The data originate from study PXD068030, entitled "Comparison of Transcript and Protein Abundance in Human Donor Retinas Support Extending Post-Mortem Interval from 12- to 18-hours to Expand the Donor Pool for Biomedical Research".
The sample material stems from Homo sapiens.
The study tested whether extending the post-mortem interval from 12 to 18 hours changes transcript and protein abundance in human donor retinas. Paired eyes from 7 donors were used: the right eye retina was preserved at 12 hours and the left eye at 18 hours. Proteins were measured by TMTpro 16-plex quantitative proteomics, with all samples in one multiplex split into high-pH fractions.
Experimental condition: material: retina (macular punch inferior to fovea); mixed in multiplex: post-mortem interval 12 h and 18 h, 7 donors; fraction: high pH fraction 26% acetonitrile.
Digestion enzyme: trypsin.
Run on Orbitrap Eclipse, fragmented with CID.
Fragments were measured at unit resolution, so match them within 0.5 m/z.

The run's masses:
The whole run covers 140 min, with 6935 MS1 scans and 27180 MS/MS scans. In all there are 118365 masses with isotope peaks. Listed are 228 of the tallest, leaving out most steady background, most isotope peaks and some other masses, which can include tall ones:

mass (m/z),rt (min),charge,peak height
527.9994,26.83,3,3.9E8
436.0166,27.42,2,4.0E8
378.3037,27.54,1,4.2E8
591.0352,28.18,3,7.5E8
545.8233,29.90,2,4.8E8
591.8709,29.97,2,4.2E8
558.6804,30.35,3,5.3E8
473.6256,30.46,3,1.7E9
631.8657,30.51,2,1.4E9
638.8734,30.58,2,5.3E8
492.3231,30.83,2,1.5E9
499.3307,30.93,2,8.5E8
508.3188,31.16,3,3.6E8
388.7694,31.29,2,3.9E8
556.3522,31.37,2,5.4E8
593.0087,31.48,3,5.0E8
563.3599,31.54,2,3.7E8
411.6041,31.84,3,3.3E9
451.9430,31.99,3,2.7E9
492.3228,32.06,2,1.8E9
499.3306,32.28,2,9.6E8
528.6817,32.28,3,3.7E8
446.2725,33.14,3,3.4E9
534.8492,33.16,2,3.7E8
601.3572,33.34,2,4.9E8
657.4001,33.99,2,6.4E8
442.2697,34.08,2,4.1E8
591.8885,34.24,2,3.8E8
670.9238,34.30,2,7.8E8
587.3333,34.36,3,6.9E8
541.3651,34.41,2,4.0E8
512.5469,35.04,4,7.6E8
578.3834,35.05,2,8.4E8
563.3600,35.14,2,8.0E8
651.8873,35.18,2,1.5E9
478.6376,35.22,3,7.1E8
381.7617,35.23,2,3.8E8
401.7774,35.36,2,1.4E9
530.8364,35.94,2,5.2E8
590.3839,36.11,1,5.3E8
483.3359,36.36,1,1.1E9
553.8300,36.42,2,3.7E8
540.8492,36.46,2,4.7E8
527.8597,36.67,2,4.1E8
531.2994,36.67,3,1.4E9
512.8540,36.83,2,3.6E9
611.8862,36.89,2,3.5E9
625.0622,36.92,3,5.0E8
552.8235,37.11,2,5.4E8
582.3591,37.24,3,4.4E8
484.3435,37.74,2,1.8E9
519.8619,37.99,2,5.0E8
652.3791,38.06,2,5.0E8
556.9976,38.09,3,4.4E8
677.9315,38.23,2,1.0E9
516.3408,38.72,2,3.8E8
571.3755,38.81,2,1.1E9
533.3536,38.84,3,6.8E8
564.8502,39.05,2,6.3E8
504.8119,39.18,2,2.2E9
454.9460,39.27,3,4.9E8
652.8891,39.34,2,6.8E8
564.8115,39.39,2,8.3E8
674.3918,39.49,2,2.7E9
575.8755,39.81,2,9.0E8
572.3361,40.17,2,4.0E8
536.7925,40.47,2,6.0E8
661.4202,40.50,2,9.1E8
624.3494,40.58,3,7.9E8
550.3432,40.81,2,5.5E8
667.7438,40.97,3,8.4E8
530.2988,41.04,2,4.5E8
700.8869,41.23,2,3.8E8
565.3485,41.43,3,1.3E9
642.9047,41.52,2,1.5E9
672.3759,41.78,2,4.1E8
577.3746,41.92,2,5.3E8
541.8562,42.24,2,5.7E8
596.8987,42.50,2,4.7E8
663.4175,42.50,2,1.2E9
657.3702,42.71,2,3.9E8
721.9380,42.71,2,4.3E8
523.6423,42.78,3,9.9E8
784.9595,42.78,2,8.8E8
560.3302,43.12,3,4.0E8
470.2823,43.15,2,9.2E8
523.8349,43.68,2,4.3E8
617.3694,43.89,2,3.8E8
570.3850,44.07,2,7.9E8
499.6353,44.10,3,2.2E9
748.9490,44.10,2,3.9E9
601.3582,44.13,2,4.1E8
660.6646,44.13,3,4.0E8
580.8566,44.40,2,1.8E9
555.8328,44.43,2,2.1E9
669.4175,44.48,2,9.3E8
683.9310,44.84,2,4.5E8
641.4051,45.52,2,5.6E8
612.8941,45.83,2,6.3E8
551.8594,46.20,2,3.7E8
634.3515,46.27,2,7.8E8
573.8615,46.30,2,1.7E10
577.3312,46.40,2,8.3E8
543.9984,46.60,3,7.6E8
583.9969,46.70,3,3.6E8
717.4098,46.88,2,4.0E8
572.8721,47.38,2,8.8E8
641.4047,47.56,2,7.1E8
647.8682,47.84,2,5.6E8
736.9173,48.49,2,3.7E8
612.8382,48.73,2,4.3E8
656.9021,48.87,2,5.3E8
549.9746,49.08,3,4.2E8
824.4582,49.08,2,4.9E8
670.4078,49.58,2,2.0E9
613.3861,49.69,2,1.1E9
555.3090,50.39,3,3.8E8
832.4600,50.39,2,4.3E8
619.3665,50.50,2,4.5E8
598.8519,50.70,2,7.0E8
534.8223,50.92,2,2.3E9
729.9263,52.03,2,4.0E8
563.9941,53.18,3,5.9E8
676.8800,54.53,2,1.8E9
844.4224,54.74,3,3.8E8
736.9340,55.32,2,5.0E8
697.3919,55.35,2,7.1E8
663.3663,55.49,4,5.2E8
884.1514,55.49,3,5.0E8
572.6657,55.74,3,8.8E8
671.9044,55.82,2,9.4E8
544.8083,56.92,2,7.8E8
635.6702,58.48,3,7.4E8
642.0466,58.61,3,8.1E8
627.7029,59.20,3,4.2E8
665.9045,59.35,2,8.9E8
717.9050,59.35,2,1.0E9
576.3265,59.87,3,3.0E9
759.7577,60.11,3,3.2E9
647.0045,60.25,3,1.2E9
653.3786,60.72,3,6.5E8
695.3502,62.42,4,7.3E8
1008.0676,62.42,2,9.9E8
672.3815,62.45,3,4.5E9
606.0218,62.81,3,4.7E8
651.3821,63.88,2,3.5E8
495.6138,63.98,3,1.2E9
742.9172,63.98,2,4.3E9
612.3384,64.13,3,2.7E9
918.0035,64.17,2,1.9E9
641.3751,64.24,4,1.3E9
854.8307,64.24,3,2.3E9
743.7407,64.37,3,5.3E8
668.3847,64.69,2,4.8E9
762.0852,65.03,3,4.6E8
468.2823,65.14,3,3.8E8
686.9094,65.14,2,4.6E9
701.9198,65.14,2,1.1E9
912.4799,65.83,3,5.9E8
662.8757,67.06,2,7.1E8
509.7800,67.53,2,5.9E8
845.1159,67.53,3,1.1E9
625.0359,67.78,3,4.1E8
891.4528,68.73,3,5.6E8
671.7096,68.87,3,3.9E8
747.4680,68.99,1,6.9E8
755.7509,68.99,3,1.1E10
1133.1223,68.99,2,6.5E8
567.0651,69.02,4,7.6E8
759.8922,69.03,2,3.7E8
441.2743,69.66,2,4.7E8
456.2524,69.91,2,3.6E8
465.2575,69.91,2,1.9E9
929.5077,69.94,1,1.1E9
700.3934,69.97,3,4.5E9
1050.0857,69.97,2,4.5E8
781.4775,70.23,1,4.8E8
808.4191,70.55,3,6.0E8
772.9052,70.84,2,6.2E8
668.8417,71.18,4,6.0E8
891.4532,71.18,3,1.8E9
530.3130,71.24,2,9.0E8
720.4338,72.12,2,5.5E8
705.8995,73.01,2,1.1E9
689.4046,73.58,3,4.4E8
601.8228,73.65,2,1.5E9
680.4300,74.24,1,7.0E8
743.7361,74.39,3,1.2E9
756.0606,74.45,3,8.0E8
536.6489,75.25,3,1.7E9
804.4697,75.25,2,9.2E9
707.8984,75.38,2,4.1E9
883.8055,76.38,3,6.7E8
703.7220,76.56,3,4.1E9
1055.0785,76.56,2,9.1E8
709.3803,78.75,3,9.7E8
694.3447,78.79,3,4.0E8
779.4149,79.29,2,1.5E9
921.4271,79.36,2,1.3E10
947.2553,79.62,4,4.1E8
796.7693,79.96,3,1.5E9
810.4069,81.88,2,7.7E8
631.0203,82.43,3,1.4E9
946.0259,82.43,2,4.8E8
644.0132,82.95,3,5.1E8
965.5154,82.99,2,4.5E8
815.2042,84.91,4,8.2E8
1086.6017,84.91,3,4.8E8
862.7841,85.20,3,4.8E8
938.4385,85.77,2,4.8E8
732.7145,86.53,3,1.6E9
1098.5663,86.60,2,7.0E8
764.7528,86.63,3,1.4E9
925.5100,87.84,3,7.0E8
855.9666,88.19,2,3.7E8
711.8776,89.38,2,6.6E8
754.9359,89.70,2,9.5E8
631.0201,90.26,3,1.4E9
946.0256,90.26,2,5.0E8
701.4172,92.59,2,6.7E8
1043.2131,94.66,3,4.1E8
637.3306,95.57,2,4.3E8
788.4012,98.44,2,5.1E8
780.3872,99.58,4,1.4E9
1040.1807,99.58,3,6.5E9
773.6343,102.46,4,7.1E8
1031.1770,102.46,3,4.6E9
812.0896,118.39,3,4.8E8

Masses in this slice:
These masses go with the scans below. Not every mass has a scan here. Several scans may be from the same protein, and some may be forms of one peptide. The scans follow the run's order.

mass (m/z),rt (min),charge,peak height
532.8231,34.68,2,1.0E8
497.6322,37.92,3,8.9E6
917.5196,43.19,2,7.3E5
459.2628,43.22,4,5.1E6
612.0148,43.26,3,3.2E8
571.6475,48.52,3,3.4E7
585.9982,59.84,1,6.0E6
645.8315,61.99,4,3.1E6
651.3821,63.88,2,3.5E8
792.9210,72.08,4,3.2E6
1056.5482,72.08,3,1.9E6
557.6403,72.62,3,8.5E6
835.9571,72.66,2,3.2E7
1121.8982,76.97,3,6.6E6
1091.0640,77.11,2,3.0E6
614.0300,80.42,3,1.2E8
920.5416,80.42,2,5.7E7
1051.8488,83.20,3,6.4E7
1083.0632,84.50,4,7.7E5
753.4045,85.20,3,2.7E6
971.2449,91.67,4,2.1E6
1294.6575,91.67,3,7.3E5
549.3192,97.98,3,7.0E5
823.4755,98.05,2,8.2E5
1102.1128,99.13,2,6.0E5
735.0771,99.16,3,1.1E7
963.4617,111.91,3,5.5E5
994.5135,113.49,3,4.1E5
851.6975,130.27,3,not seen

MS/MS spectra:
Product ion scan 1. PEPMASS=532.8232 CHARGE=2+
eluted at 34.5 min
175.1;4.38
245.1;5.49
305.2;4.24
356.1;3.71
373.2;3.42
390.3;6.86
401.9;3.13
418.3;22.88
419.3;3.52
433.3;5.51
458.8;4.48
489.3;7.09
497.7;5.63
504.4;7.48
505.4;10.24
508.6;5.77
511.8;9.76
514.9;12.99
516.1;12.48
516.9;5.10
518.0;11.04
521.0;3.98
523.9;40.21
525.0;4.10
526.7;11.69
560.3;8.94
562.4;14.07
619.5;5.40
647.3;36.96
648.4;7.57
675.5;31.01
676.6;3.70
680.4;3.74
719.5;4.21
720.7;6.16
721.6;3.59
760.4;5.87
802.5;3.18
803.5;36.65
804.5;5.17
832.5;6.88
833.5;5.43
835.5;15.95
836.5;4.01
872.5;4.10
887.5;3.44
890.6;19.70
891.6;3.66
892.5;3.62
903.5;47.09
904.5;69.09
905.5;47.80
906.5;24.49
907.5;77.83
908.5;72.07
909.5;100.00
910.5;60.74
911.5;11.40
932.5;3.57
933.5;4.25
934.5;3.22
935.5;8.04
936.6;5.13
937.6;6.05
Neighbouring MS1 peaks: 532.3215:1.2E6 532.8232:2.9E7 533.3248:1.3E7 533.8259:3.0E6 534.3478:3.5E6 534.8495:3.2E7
Proposed peptide: [TMTpro]-LSGLQSR
ID confidence: high, 98%
Alternative assignments: -
From: Retinol-binding protein 3 (RBP3, P10745)
Annotation:
- 175.1: y1
- 245.1: y2-NH3
- 373.2: y3-NH3
- 418.3: b1
- 419.3: b1+i
- 505.4: b2
- 523.9: precursor-H2O(2+)
- 560.3: y5
- 562.4: b3
- 647.3: y6
- 648.4: y6+i
- 675.5: b4
- 676.6: b4+i
- 803.5: b5
- 804.5: b5+i
- 872.5: b6-H2O
- 890.6: b6
- 891.6: b6+i

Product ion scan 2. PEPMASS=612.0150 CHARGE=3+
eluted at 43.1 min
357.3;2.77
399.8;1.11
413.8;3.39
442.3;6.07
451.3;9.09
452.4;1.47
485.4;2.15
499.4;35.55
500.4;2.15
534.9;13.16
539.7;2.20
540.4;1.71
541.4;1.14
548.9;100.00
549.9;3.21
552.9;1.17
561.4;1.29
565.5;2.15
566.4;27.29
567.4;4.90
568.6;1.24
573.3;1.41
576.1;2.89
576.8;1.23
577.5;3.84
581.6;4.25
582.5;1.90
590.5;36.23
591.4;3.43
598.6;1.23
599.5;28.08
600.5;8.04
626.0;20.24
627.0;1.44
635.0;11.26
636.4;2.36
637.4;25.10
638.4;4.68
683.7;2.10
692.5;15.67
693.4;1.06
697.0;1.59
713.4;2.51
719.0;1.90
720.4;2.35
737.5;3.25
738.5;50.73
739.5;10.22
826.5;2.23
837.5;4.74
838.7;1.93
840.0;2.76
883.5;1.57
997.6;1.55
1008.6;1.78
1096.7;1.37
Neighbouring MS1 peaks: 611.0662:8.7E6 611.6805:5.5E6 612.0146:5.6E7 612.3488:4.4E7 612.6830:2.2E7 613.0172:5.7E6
Proposed peptide: [TMTpro]-HVGDLGNVTADK[TMTpro]
ID confidence: high, 99%
Alternative assignments: -
From: Superoxide dismutase [Cu-Zn] (SOD1, P00441)
Annotation:
- 357.3: b4(2+)
- 413.8: b5(2+)
- 442.3: b1
- 451.3: y1
- 452.4: y1+i
- 499.4: b7(2+)
- 548.9: b8(2+)
- 566.4: y2
- 567.4: y2+i
- 590.5: b9-H2O(2+)
- 599.5: b9(2+)
- 626.0: b10-H2O(2+)
- 635.0: b10(2+)
- 637.4: y3
- 692.5: b11(2+)
- 713.4: b4
- 720.4: y4-H2O
- 738.5: y4
- 739.5: y4+i
- 826.5: b5
- 837.5: y5
- 838.7: y5+i
- 883.5: b6
- 997.6: b7
- 1008.6: y7
- 1096.7: b8

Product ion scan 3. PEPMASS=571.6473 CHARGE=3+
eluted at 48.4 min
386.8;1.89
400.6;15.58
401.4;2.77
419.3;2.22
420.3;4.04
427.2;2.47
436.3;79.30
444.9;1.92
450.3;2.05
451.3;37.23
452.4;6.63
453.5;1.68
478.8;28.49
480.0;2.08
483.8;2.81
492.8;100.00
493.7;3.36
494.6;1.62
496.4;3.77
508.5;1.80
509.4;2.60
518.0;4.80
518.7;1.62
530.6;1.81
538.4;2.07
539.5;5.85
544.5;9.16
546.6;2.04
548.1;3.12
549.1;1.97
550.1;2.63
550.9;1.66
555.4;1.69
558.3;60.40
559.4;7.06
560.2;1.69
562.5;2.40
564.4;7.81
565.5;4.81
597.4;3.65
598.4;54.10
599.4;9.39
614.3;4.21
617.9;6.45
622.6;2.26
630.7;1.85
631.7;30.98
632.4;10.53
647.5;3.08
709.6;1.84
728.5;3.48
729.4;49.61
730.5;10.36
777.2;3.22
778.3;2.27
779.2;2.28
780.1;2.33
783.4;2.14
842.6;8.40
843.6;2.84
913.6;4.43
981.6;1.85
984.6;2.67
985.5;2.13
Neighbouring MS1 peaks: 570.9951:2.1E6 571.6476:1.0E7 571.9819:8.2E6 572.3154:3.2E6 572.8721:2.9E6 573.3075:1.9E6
Proposed peptide: [TMTpro]-DGHGEAIMFK[TMTpro]
ID confidence: high, 99%
Alternative assignments: -
From: Protein-arginine deiminase type-2 (PADI2, Q9Y2J8)
Annotation:
- 400.6: b5(2+)
- 420.3: b1
- 436.3: b6(2+)
- 451.3: y1
- 452.4: y1+i
- 492.8: b7(2+)
- 558.3: b8(2+)
- 598.4: y2
- 599.4: y2+i
- 614.3: b3
- 631.7: b9(2+)
- 647.5: y9(2+)
- 729.4: y3
- 730.5: y3+i
- 842.6: y4
- 843.6: y4+i
- 913.6: y5
- 984.6: b7
- 985.5: b7+i

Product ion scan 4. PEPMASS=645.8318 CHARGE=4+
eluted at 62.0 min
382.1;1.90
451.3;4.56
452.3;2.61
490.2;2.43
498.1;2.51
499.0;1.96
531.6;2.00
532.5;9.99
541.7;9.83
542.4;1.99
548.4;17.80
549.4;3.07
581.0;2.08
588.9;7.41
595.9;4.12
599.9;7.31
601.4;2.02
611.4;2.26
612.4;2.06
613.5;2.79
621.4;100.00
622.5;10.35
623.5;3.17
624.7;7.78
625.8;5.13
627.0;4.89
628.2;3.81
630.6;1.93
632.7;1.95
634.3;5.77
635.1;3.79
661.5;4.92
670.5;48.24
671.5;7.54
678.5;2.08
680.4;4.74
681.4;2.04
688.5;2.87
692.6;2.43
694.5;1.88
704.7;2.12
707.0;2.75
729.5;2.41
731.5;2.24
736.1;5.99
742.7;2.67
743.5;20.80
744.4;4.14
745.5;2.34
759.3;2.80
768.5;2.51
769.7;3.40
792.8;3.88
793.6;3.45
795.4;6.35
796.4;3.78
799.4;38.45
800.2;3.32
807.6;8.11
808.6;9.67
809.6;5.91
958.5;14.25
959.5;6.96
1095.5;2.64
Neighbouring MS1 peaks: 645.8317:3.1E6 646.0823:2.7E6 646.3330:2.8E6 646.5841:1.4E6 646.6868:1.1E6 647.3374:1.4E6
Proposed peptide: [TMTpro]-EK[TMTpro]EMDPFHYDYQTLR
ID confidence: fairly high, 95%
Alternative assignments: -
From: FXYD domain-containing ion transport regulator 6 (FXYD6, Q9H0Q3)
Annotation:
- 541.7: b8(3+)
- 548.4: y8(2+)
- 621.4: b5(2+)
- 670.5: y10(2+)
- 680.4: y5
- 681.4: y5+i
- 743.5: b7(2+)
- 795.4: y6
- 796.4: y6+i
- 958.5: y7
- 959.5: y7+i
- 1095.5: y8

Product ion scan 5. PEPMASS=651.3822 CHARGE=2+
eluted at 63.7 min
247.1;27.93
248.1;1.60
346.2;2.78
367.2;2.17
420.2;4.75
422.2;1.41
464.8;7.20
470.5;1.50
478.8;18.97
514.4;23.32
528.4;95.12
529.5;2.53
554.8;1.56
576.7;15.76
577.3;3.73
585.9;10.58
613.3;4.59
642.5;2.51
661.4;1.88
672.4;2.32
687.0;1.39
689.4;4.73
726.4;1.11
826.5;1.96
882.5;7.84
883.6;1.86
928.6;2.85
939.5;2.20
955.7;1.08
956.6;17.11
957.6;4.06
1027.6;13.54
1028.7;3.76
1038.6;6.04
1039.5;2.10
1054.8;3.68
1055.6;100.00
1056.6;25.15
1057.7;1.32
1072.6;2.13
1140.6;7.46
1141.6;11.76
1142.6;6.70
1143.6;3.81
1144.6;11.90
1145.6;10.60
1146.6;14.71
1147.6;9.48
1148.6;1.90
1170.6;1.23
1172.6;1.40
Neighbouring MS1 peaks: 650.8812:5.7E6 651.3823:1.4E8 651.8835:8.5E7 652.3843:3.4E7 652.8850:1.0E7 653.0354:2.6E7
Proposed peptide: [TMTpro]-DRIPGIVPM
ID confidence: high, 99%
Alternative assignments: -
From: Retinol-binding protein 3 (RBP3, P10745)
Annotation:
- 247.1: y2
- 346.2: y3
- 420.2: b1
- 478.8: b6(2+)
- 528.4: b7(2+)
- 613.3: y6
- 642.5: precursor-H2O(2+)
- 661.4: a3
- 672.4: b3-NH3
- 689.4: b3
- 826.5: b5-NH3
- 882.5: y8
- 883.6: y8+i
- 928.6: a6
- 939.5: b6-NH3
- 956.6: b6
- 957.6: b6+i
- 1027.6: a7
- 1038.6: b7-NH3
- 1039.5: b7-NH3+i
- 1055.6: b7
- 1056.6: b7+i

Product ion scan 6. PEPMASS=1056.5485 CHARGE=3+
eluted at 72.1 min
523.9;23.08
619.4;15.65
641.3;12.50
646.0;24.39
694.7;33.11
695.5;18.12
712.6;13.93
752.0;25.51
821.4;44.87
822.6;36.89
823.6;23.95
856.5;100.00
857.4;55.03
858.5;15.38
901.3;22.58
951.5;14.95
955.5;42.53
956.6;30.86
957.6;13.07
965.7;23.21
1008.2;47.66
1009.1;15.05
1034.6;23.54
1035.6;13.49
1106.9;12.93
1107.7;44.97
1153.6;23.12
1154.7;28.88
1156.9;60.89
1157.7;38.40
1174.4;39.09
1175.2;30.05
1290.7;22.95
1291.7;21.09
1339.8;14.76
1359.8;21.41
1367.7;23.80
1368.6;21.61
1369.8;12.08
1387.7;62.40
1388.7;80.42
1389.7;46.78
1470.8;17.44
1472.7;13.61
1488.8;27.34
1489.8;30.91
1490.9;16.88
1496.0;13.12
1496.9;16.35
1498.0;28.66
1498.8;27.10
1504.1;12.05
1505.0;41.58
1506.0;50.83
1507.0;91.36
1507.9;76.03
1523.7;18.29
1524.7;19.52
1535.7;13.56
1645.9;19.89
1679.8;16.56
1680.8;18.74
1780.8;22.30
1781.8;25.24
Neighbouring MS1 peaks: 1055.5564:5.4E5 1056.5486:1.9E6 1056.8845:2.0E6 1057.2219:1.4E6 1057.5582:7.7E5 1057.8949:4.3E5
Proposed peptide: [TMTpro]-SVGASDGSSWEGVGVTPHVVVPAEEALAR
ID confidence: high, 99%
Alternative assignments: -
From: Retinol-binding protein 3 (RBP3, P10745)
Annotation:
- 619.4: b4
- 646.0: y12(2+)
- 694.7: y13(2+)
- 821.4: b6
- 856.5: y8
- 857.4: y8+i
- 901.3: y18(2+)
- 955.5: y9
- 956.6: y9+i
- 965.7: y19(2+)
- 1008.2: b18(2+)
- 1034.6: b9-H2O
- 1035.6: b9-H2O+i
- 1106.9: b20(2+)
- 1153.6: y11
- 1156.9: b21(2+)
- 1174.4: y23(2+)
- 1290.7: y12
- 1291.7: y12+i
- 1367.7: b11
- 1368.6: b11+i
- 1387.7: y13
- 1388.7: y28(2+)
- 1470.8: y14-H2O
- 1488.8: y14
- 1489.8: y14+i
- 1523.7: b13
- 1524.7: b13+i
- 1679.8: b15
- 1680.8: b15+i
- 1780.8: b16
- 1781.8: b16+i

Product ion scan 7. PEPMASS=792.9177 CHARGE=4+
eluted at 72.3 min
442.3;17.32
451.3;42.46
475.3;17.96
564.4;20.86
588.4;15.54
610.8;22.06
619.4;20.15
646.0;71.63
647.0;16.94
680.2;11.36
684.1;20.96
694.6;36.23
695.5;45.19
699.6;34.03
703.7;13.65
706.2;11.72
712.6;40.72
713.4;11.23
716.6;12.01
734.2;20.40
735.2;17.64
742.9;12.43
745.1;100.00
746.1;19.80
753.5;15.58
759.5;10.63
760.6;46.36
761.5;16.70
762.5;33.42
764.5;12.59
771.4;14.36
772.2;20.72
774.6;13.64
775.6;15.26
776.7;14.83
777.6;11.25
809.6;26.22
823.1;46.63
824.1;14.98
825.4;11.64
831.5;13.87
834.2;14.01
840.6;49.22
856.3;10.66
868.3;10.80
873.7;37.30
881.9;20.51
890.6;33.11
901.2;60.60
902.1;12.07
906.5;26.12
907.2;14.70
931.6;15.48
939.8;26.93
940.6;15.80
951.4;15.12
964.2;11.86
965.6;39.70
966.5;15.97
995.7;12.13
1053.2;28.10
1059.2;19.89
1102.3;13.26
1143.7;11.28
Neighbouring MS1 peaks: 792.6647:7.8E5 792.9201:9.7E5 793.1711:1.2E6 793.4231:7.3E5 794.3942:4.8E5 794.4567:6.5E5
Proposed peptide: [TMTpro]-SVGASDGSSWEGVGVTPHVVVPAEEALAR selected as M+1
ID confidence: medium, 80%
Alternative assignments: -
From: Retinol-binding protein 3 (RBP3, P10745), if the peptide is right
Annotation:
- 619.4: b4
- 646.0: y12(2+)
- 694.6: y13(2+)
- 706.2: b5 or y20(3+)
- 745.1: y14(2+)
- 759.5: y7
- 823.1: y16(2+)
- 840.6: b15(2+)
- 856.3: y8
- 901.2: y18(2+)
- 939.8: b17(2+)
- 965.6: y19(2+) or b8
- 1102.3: y21(2+)

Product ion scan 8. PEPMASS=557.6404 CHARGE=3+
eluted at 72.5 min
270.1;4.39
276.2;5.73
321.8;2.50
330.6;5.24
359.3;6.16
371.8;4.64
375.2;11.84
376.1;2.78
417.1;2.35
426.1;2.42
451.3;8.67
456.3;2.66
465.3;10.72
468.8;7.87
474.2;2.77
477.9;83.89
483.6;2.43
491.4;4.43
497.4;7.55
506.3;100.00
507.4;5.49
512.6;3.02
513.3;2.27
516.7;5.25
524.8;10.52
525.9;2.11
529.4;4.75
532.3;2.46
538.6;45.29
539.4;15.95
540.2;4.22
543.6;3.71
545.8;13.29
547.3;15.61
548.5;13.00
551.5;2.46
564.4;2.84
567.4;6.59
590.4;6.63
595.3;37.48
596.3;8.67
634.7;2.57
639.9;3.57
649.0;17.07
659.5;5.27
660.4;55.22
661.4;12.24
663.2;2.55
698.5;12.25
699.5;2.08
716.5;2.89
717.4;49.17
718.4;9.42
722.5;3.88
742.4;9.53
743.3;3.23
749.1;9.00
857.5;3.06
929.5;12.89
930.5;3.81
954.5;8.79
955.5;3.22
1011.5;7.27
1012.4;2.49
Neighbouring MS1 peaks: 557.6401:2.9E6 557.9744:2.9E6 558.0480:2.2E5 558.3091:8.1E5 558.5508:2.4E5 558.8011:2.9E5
Proposed peptide: [TMTpro]-ELLGPDFGYVTR
ID confidence: high, 99%
Alternative assignments: -
From: Protein-arginine deiminase type-2 (PADI2, Q9Y2J8)
Annotation:
- 276.2: y2
- 371.8: y6(2+)
- 375.2: y3
- 376.1: y3+i
- 465.3: b6(2+)
- 477.9: y8(2+)
- 506.3: y9(2+)
- 538.6: b7(2+)
- 547.3: b2
- 567.4: b8(2+)
- 595.3: y5
- 596.3: y5+i
- 649.0: b9(2+)
- 660.4: b3
- 661.4: b3+i
- 698.5: b10(2+)
- 717.4: b4
- 718.4: b4+i
- 742.4: y6
- 743.3: y6+i
- 749.1: b11(2+)
- 857.5: y7
- 929.5: b6
- 930.5: b6+i
- 954.5: y8
- 955.5: y8+i
- 1011.5: y9
- 1012.4: y9+i

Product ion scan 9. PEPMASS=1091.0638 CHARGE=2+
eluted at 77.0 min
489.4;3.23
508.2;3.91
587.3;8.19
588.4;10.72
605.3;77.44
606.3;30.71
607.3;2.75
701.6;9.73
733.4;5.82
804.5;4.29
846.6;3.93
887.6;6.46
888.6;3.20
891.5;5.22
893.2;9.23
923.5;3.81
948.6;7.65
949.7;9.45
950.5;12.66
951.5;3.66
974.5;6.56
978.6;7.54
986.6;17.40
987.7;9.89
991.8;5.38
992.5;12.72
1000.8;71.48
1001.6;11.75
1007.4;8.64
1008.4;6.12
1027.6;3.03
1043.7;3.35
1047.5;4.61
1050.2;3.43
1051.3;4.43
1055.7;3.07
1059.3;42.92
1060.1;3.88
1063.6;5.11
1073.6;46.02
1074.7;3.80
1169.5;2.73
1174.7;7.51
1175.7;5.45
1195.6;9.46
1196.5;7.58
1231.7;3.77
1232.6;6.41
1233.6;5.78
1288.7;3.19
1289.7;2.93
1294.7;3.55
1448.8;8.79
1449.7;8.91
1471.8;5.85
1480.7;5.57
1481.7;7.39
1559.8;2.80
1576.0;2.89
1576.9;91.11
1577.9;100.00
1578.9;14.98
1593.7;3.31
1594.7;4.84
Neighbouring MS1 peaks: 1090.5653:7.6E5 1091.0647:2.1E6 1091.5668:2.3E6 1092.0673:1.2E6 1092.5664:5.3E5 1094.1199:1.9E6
Proposed peptide: [TMTpro]-ALVIGEVTSGGC[Carbamidomethyl]QPPQTY
ID confidence: high, 98%
Alternative assignments: -
From: Retinol-binding protein 3 (RBP3, P10745)
Annotation:
- 489.4: b2
- 508.2: y4
- 587.3: y5-H2O
- 588.4: b3
- 605.3: y5
- 606.3: y5+i
- 701.6: b4
- 733.4: y6
- 887.6: b6
- 888.6: b6+i
- 893.2: y7
- 950.5: y8
- 951.5: y8+i
- 986.6: b7
- 987.7: b7+i
- 1007.4: y9
- 1008.4: y9+i
- 1174.7: b9
- 1175.7: b9+i
- 1195.6: y11
- 1196.5: y11+i
- 1231.7: b10
- 1288.7: b11
- 1289.7: b11+i
- 1294.7: y12
- 1448.8: b12
- 1449.7: b12+i
- 1480.7: y14
- 1559.8: b13-NH3
- 1576.9: b13
- 1577.9: b13+i
- 1593.7: y15

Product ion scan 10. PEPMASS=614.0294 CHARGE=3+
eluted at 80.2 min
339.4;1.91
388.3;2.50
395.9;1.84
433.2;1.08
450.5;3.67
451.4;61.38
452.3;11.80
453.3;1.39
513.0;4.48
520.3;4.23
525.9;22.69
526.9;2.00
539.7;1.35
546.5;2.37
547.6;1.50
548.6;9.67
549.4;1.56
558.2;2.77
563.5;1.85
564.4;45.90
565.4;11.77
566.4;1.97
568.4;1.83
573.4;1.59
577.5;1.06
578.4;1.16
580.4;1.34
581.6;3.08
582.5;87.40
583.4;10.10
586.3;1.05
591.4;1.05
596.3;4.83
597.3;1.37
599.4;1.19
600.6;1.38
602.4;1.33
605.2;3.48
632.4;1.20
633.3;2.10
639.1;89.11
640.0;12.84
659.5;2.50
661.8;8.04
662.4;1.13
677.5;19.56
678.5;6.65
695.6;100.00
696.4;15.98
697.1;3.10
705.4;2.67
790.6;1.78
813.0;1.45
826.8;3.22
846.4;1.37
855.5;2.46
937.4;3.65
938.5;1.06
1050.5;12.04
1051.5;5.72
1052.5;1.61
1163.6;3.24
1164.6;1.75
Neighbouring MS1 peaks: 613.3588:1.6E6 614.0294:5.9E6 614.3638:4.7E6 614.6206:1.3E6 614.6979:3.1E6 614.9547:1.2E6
Proposed peptide: [TMTpro]-IC[Carbamidomethyl]DDELILIK[TMTpro]
ID confidence: fairly high, 90%
Alternative assignments: [TMTpro]-MLEEEILNLK[TMTpro] [very low, 5%]
More than one sequence is compatible with the scan.
From: T-complex protein 1 subunit alpha (TCP1, P17987)
Annotation for the first candidate:
- 451.4: y1
- 525.9: b6(2+)
- 546.5: y2-H2O
- 564.4: y2
- 565.4: y2+i
- 582.5: b7(2+)
- 639.1: b8(2+)
- 659.5: y3-H2O
- 677.5: y3
- 678.5: y3+i
- 695.6: b9(2+)
- 937.4: b5
- 938.5: b5+i
- 1050.5: b6
- 1051.5: b6+i
- 1163.6: b7
- 1164.6: b7+i

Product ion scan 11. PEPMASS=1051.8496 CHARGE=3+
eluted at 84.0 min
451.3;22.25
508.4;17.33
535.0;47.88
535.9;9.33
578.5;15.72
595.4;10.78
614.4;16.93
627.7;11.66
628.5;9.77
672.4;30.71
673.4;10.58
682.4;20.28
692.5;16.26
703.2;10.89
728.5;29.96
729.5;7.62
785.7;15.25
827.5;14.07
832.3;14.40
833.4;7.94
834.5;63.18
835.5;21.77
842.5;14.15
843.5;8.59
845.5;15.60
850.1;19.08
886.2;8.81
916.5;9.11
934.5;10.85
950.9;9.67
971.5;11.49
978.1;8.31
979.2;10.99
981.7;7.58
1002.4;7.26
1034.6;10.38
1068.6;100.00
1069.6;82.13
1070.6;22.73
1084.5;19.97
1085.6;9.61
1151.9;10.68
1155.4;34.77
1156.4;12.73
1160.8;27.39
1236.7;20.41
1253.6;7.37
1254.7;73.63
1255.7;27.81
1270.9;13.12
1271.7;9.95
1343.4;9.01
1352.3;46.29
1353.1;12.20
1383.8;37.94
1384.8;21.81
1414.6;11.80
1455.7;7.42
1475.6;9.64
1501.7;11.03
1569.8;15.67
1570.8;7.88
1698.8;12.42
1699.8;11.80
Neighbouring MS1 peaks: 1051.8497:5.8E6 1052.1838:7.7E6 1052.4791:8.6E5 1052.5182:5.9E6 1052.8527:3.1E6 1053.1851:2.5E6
Proposed peptide: no peptide assigned

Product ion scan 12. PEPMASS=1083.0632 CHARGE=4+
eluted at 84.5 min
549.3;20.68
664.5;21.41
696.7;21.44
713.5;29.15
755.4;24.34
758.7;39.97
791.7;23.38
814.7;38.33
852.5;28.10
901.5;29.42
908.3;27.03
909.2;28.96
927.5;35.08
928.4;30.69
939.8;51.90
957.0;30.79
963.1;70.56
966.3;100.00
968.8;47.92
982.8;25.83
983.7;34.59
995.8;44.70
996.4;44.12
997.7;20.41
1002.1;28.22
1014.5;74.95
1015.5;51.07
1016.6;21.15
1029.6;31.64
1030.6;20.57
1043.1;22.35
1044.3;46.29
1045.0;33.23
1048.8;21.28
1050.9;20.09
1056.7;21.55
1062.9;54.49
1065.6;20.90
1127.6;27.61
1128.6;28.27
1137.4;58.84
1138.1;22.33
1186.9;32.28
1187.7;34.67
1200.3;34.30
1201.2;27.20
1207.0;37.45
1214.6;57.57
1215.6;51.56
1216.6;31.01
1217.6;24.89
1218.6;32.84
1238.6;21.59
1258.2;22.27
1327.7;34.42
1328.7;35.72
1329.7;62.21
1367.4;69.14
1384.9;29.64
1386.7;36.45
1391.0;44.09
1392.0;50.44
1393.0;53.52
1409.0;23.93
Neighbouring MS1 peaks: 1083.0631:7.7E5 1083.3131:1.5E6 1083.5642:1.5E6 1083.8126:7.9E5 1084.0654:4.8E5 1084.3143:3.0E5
Proposed peptide: [TMTpro]-HVGDLGNVTADK[TMTpro]DGVADVSIEDSVISLSGDHC[Carbamidomethyl]IIGR
ID confidence: high, 99%
Alternative assignments: -
From: Superoxide dismutase [Cu-Zn] (SOD1, P00441)
Annotation:
- 664.5: y12(2+)
- 713.5: b4
- 755.4: y6
- 791.7: b18(3+)
- 901.5: b21(3+)
- 927.5: y8
- 939.8: b22(3+)
- 966.3: b13(2+)
- 968.8: b23(3+)
- 997.7: b7
- 1014.5: y9
- 1015.5: y9+i
- 1044.3: b15(2+)
- 1045.0: y27(3+)
- 1127.6: y10
- 1137.4: b17(2+)
- 1186.9: b18(2+)
- 1200.3: y23(2+)
- 1214.6: y11
- 1215.6: y11+i
- 1327.7: y12
- 1328.7: y12+i
- 1409.0: b22(2+)

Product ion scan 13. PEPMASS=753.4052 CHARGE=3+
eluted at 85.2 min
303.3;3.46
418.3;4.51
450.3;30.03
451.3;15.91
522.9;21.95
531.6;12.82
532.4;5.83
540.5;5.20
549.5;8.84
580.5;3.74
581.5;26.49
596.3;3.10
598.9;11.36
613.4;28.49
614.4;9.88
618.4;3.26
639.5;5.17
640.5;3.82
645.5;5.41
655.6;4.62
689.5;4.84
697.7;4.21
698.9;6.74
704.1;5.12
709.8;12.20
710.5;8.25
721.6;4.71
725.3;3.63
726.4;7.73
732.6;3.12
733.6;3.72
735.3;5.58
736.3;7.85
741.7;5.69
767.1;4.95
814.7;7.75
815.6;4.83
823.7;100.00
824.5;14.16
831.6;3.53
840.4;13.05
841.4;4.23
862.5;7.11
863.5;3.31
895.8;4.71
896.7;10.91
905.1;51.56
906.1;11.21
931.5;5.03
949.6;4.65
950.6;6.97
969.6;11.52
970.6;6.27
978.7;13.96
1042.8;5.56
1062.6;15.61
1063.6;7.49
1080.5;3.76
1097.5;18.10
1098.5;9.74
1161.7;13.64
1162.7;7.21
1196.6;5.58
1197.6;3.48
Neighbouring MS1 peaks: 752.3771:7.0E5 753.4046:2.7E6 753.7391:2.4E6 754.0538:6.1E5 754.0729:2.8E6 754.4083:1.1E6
Proposed peptide: [TMTpro]-ILSN[Deamidated]ESLVQENLYFQR
ID confidence: fairly high, 90%
Alternative assignments: -
From: Protein-arginine deiminase type-2 (PADI2, Q9Y2J8)
Annotation:
- 303.3: y2
- 418.3: b1
- 450.3: y3
- 549.5: y8(2+)
- 581.5: b8(2+)
- 596.3: y4-NH3
- 598.9: y9(2+)
- 613.4: y4
- 614.4: y4+i
- 618.4: b3
- 645.5: b9(2+)
- 655.6: y10(2+)
- 698.9: y11(2+)
- 709.8: b10(2+)
- 726.4: y5
- 733.6: b4
- 767.1: b11(2+)
- 823.7: b12(2+)
- 840.4: y6
- 841.4: y6+i
- 862.5: b5
- 863.5: b5+i
- 905.1: b13(2+)
- 931.5: b6-H2O
- 949.6: b6
- 969.6: y7
- 970.6: y7+i
- 978.7: b14(2+)
- 1042.8: b15(2+)
- 1062.6: b7
- 1063.6: b7+i
- 1080.5: y8-NH3
- 1097.5: y8
- 1098.5: y8+i
- 1161.7: b8
- 1162.7: b8+i
- 1196.6: y9
- 1197.6: y9+i

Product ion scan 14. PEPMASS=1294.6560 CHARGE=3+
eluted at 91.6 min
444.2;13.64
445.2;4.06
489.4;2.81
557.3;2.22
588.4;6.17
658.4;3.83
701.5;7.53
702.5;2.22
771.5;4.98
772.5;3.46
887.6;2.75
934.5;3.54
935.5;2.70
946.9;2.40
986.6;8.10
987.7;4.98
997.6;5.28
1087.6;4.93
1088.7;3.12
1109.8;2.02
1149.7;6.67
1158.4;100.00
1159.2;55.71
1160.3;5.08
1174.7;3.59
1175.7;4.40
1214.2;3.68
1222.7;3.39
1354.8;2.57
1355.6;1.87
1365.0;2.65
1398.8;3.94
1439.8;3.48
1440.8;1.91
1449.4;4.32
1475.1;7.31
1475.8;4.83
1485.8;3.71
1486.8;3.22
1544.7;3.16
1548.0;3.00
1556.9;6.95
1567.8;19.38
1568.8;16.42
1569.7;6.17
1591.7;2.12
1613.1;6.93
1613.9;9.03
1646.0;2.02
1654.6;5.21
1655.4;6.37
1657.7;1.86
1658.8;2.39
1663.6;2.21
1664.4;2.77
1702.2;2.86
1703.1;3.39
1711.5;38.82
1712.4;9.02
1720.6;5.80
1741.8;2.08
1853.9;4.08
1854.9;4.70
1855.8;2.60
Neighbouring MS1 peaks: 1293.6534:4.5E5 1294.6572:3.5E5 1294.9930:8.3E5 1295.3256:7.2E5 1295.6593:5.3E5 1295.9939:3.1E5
Compared with scan 9, this peptide measures about 1700.83 Da heavier. The peaks in common include that scan's b2, b3, b4, b6, b7 and b9.
Proposed peptide: [TMTpro]-ALVIGEVTSGGC[Trioxidation]QPPQTYHVDDTNLYLTIPTAR
ID confidence: fairly high, 85%
Alternative assignments: -
From: Retinol-binding protein 3 (RBP3, P10745)
Annotation:
- 444.2: y4
- 445.2: y4+i
- 489.4: b2
- 557.3: y5
- 588.4: b3
- 658.4: y6
- 701.5: b4
- 702.5: b4+i
- 771.5: y7
- 887.6: b6
- 934.5: y8
- 935.5: y8+i
- 986.6: b7
- 987.7: b7+i
- 1087.6: b8
- 1088.7: b8+i
- 1158.4: y20(2+)
- 1174.7: b9
- 1354.8: y24(2+)
- 1475.8: y13-NH3
- 1567.8: b13
- 1568.8: b13+i

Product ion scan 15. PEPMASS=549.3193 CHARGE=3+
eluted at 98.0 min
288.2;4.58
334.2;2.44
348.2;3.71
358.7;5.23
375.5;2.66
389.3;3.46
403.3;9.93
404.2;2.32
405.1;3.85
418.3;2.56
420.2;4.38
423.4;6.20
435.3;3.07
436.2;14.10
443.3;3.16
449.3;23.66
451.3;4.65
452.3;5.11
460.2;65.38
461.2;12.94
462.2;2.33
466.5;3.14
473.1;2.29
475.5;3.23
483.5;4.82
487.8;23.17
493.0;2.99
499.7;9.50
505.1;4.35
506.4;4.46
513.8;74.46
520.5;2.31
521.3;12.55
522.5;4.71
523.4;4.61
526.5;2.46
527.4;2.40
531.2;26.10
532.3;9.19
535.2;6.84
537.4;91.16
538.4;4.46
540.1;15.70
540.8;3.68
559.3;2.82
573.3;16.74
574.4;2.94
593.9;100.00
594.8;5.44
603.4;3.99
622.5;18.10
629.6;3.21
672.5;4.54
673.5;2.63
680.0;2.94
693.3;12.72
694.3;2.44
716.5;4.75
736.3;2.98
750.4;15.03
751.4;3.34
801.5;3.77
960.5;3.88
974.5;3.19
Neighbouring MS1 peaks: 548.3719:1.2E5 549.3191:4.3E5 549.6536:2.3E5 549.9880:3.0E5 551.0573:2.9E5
Proposed peptide: [TMTpro]-VQALEEVLGDLR
ID confidence: high, 99%
Alternative assignments: -
From: Centrosome-associated protein CEP250 (CEP250, Q9BV73)
Annotation:
- 288.2: y2
- 403.3: y3
- 460.2: y4
- 461.2: y4+i
- 487.8: b6(2+)
- 537.4: b7(2+)
- 573.3: y5
- 574.4: y5+i
- 593.9: b8(2+)
- 603.4: b3
- 622.5: b9(2+)
- 672.5: y6
- 673.5: y6+i
- 716.5: b4
- 801.5: y7
- 974.5: b6

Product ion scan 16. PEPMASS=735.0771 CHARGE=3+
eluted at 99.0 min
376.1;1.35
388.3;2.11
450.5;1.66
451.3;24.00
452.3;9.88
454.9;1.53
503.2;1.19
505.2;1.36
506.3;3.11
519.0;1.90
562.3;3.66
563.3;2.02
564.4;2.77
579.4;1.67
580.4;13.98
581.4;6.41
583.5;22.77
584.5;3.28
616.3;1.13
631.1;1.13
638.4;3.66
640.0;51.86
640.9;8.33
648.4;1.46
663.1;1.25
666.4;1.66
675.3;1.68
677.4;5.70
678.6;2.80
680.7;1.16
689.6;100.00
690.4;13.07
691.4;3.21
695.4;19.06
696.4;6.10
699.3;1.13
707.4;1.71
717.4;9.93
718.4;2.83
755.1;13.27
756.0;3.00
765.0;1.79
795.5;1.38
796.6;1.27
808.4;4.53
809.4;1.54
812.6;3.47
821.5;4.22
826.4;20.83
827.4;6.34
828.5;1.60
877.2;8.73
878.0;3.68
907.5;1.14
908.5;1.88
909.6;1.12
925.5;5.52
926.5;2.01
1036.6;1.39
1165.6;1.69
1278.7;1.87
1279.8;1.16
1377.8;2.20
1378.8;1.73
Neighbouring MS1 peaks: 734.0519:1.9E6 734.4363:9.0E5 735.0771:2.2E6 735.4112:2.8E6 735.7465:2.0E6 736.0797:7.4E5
Proposed peptide: [TMTpro]-VYVELQELVMDEK[TMTpro]
ID confidence: high, 99%
Alternative assignments: -
From: Band 3 anion transport protein (SLC4A1, P02730)
Annotation:
- 451.3: y1
- 452.3: y1+i
- 562.3: y2-H2O
- 580.4: y2
- 581.4: y2+i
- 583.5: b7(2+)
- 638.4: a3
- 640.0: b8(2+)
- 677.4: y3-H2O
- 678.6: y3-H2O+i
- 689.6: b9(2+)
- 695.4: y3
- 696.4: y3+i
- 755.1: b10(2+)
- 808.4: y4-H2O
- 809.4: y4-H2O+i
- 812.6: b11(2+)
- 826.4: y4
- 827.4: y4+i
- 877.2: b12(2+)
- 925.5: y5
- 926.5: y5+i
- 1036.6: b6
- 1165.6: b7
- 1278.7: b8
- 1279.8: b8+i
- 1377.8: b9
- 1378.8: b9+i

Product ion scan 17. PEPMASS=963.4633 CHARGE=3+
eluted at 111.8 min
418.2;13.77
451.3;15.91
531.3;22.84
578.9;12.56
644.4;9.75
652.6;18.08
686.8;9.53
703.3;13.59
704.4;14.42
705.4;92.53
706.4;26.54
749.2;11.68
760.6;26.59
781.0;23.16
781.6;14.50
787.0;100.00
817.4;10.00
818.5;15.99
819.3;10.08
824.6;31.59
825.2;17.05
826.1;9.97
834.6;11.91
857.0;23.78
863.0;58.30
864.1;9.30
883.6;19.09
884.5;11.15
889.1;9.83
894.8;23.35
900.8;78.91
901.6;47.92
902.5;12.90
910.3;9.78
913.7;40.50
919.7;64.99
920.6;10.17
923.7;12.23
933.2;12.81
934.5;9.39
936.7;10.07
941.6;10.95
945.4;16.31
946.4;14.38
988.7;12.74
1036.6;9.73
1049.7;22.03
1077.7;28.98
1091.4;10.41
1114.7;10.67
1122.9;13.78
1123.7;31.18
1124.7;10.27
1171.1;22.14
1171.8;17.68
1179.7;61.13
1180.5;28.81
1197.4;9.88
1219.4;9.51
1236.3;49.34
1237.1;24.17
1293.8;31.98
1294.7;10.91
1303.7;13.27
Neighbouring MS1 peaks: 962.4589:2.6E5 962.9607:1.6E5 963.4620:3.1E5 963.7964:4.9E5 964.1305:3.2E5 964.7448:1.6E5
Proposed peptide: [TMTpro]-ATEVPVSWESFNNGDC[Carbamidomethyl]FILDLGN
ID confidence: fairly high, 90%
Alternative assignments: -
From: Gelsolin (GSN, P06396)
Annotation:
- 418.2: y4
- 531.3: y5
- 644.4: y6
- 705.4: b4
- 706.4: b4+i
- 760.6: b11-H2O(2+)
- 883.6: b13(2+) or b6-H2O
- 988.7: b7
- 1049.7: b16(2+)
- 1123.7: y10
- 1124.7: y10+i
- 1179.7: b18(2+)
- 1236.3: b19(2+)
- 1293.8: b20(2+)
- 1303.7: b9

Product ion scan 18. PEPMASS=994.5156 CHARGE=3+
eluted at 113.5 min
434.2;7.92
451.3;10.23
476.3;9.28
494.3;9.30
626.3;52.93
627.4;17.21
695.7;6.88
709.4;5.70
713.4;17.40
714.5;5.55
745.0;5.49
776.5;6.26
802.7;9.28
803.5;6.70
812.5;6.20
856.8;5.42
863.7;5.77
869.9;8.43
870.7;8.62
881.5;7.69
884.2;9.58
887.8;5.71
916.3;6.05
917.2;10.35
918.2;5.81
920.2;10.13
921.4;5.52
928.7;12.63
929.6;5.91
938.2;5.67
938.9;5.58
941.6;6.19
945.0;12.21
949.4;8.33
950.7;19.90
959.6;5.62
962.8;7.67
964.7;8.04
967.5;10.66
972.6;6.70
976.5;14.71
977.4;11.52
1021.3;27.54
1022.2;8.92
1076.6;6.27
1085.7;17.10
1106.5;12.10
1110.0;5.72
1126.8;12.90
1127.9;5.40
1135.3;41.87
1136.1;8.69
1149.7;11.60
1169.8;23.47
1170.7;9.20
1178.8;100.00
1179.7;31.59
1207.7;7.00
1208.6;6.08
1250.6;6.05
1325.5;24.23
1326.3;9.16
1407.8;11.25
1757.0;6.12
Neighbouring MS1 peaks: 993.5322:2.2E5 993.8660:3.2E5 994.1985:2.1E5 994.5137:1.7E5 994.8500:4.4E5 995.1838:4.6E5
Proposed peptide: [TMTpro]-EPLFESVTSLDSFGNLEVSPPVTVN
ID confidence: fairly high, 90%
Alternative assignments: -
From: Protein-arginine deiminase type-2 (PADI2, Q9Y2J8)
Annotation:
- 434.2: b1
- 626.3: y6
- 627.4: y6+i
- 713.4: y7
- 714.5: y7+i
- 812.5: y8
- 869.9: b13-H2O(2+)
- 941.6: y9
- 964.7: b15(2+)
- 1021.3: b16(2+)
- 1076.6: b17-H2O(2+)
- 1085.7: b17(2+)
- 1106.5: b7
- 1135.3: b18(2+)
- 1169.8: b19-H2O(2+)
- 1178.8: b19(2+)
- 1207.7: b8
- 1208.6: b8+i
- 1325.5: b22(2+)
- 1407.8: b10
- 1757.0: b13

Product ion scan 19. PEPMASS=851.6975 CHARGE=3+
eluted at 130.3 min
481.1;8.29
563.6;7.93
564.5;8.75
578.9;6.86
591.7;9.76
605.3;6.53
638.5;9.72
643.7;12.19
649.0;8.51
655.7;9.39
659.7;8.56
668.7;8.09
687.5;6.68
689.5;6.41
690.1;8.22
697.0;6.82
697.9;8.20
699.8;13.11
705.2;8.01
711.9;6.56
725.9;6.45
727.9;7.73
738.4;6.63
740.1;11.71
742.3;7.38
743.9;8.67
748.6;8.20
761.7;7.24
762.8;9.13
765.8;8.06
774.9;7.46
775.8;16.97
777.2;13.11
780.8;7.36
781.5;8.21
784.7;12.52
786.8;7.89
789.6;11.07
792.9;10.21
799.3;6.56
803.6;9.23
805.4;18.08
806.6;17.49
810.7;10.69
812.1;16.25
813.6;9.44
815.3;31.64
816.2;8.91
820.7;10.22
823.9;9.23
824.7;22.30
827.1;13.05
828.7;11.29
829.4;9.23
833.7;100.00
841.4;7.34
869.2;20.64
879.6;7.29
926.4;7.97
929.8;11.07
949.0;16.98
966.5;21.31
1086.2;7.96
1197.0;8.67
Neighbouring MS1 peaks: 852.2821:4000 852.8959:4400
Proposed peptide: unidentified

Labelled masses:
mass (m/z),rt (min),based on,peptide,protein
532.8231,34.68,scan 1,[TMTpro]-LSGLQSR,RBP3
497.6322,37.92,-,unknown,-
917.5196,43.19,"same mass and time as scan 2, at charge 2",[TMTpro]-HVGDLGNVTADK[TMTpro],SOD1
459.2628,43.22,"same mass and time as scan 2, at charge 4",[TMTpro]-HVGDLGNVTADK[TMTpro],SOD1
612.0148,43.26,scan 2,[TMTpro]-HVGDLGNVTADK[TMTpro],SOD1
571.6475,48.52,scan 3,[TMTpro]-DGHGEAIMFK[TMTpro],PADI2
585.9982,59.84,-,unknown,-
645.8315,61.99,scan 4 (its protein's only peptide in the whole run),[TMTpro]-EK[TMTpro]EMDPFHYDYQTLR,FXYD6 (rests on one peptide)
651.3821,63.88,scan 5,[TMTpro]-DRIPGIVPM,RBP3
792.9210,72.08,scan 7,[TMTpro]-SVGASDGSSWEGVGVTPHVVVPAEEALAR selected as M+1 (uncertain),"RBP3, if the peptide is right"
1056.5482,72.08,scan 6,[TMTpro]-SVGASDGSSWEGVGVTPHVVVPAEEALAR,RBP3
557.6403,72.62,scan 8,[TMTpro]-ELLGPDFGYVTR,PADI2
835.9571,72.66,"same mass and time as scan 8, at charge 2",[TMTpro]-ELLGPDFGYVTR,PADI2
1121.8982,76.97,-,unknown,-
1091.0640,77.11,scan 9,[TMTpro]-ALVIGEVTSGGC[Carbamidomethyl]QPPQTY,RBP3
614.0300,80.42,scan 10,[TMTpro]-IC[Carbamidomethyl]DDELILIK[TMTpro],TCP1
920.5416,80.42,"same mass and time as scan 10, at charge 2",[TMTpro]-IC[Carbamidomethyl]DDELILIK[TMTpro],TCP1
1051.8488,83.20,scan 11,unknown,-
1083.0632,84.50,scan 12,[TMTpro]-HVGDLGNVTADK[TMTpro]DGVADVSIEDSVISLSGDHC[Carbamidomethyl]IIGR,SOD1
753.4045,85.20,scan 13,[TMTpro]-ILSN[Deamidated]ESLVQENLYFQR,PADI2
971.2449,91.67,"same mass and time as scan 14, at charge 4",[TMTpro]-ALVIGEVTSGGC[Trioxidation]QPPQTYHVDDTNLYLTIPTAR,RBP3
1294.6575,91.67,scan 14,[TMTpro]-ALVIGEVTSGGC[Trioxidation]QPPQTYHVDDTNLYLTIPTAR,RBP3
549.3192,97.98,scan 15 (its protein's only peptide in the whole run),[TMTpro]-VQALEEVLGDLR,CEP250 (rests on one peptide)
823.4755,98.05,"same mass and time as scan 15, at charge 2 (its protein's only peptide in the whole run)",[TMTpro]-VQALEEVLGDLR,CEP250 (rests on one peptide)
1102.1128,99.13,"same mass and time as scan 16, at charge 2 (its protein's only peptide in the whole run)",[TMTpro]-VYVELQELVMDEK[TMTpro],SLC4A1 (rests on one peptide)
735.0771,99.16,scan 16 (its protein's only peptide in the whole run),[TMTpro]-VYVELQELVMDEK[TMTpro],SLC4A1 (rests on one peptide)
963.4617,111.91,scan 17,[TMTpro]-ATEVPVSWESFNNGDC[Carbamidomethyl]FILDLGN,GSN
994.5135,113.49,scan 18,[TMTpro]-EPLFESVTSLDSFGNLEVSPPVTVN,PADI2
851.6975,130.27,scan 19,unknown,-

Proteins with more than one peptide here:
- Scans 1, 5, 6, 9 and 14: 5 peptides of Retinol-binding protein 3 (RBP3, P10745). These scans cover residues 965-971, 1009-1017 and 1164-1225 of its 1247 residues. Scan 7 may belong here too.
- Scans 2 and 12: 2 peptides of Superoxide dismutase [Cu-Zn] (SOD1, P00441). These scans cover residues 81-116 of its 154 residues.
- Scans 3, 8, 13 and 18: 4 peptides of Protein-arginine deiminase type-2 (PADI2, Q9Y2J8). These scans cover residues 384-420, 507-516 and 531-546 of its 665 residues.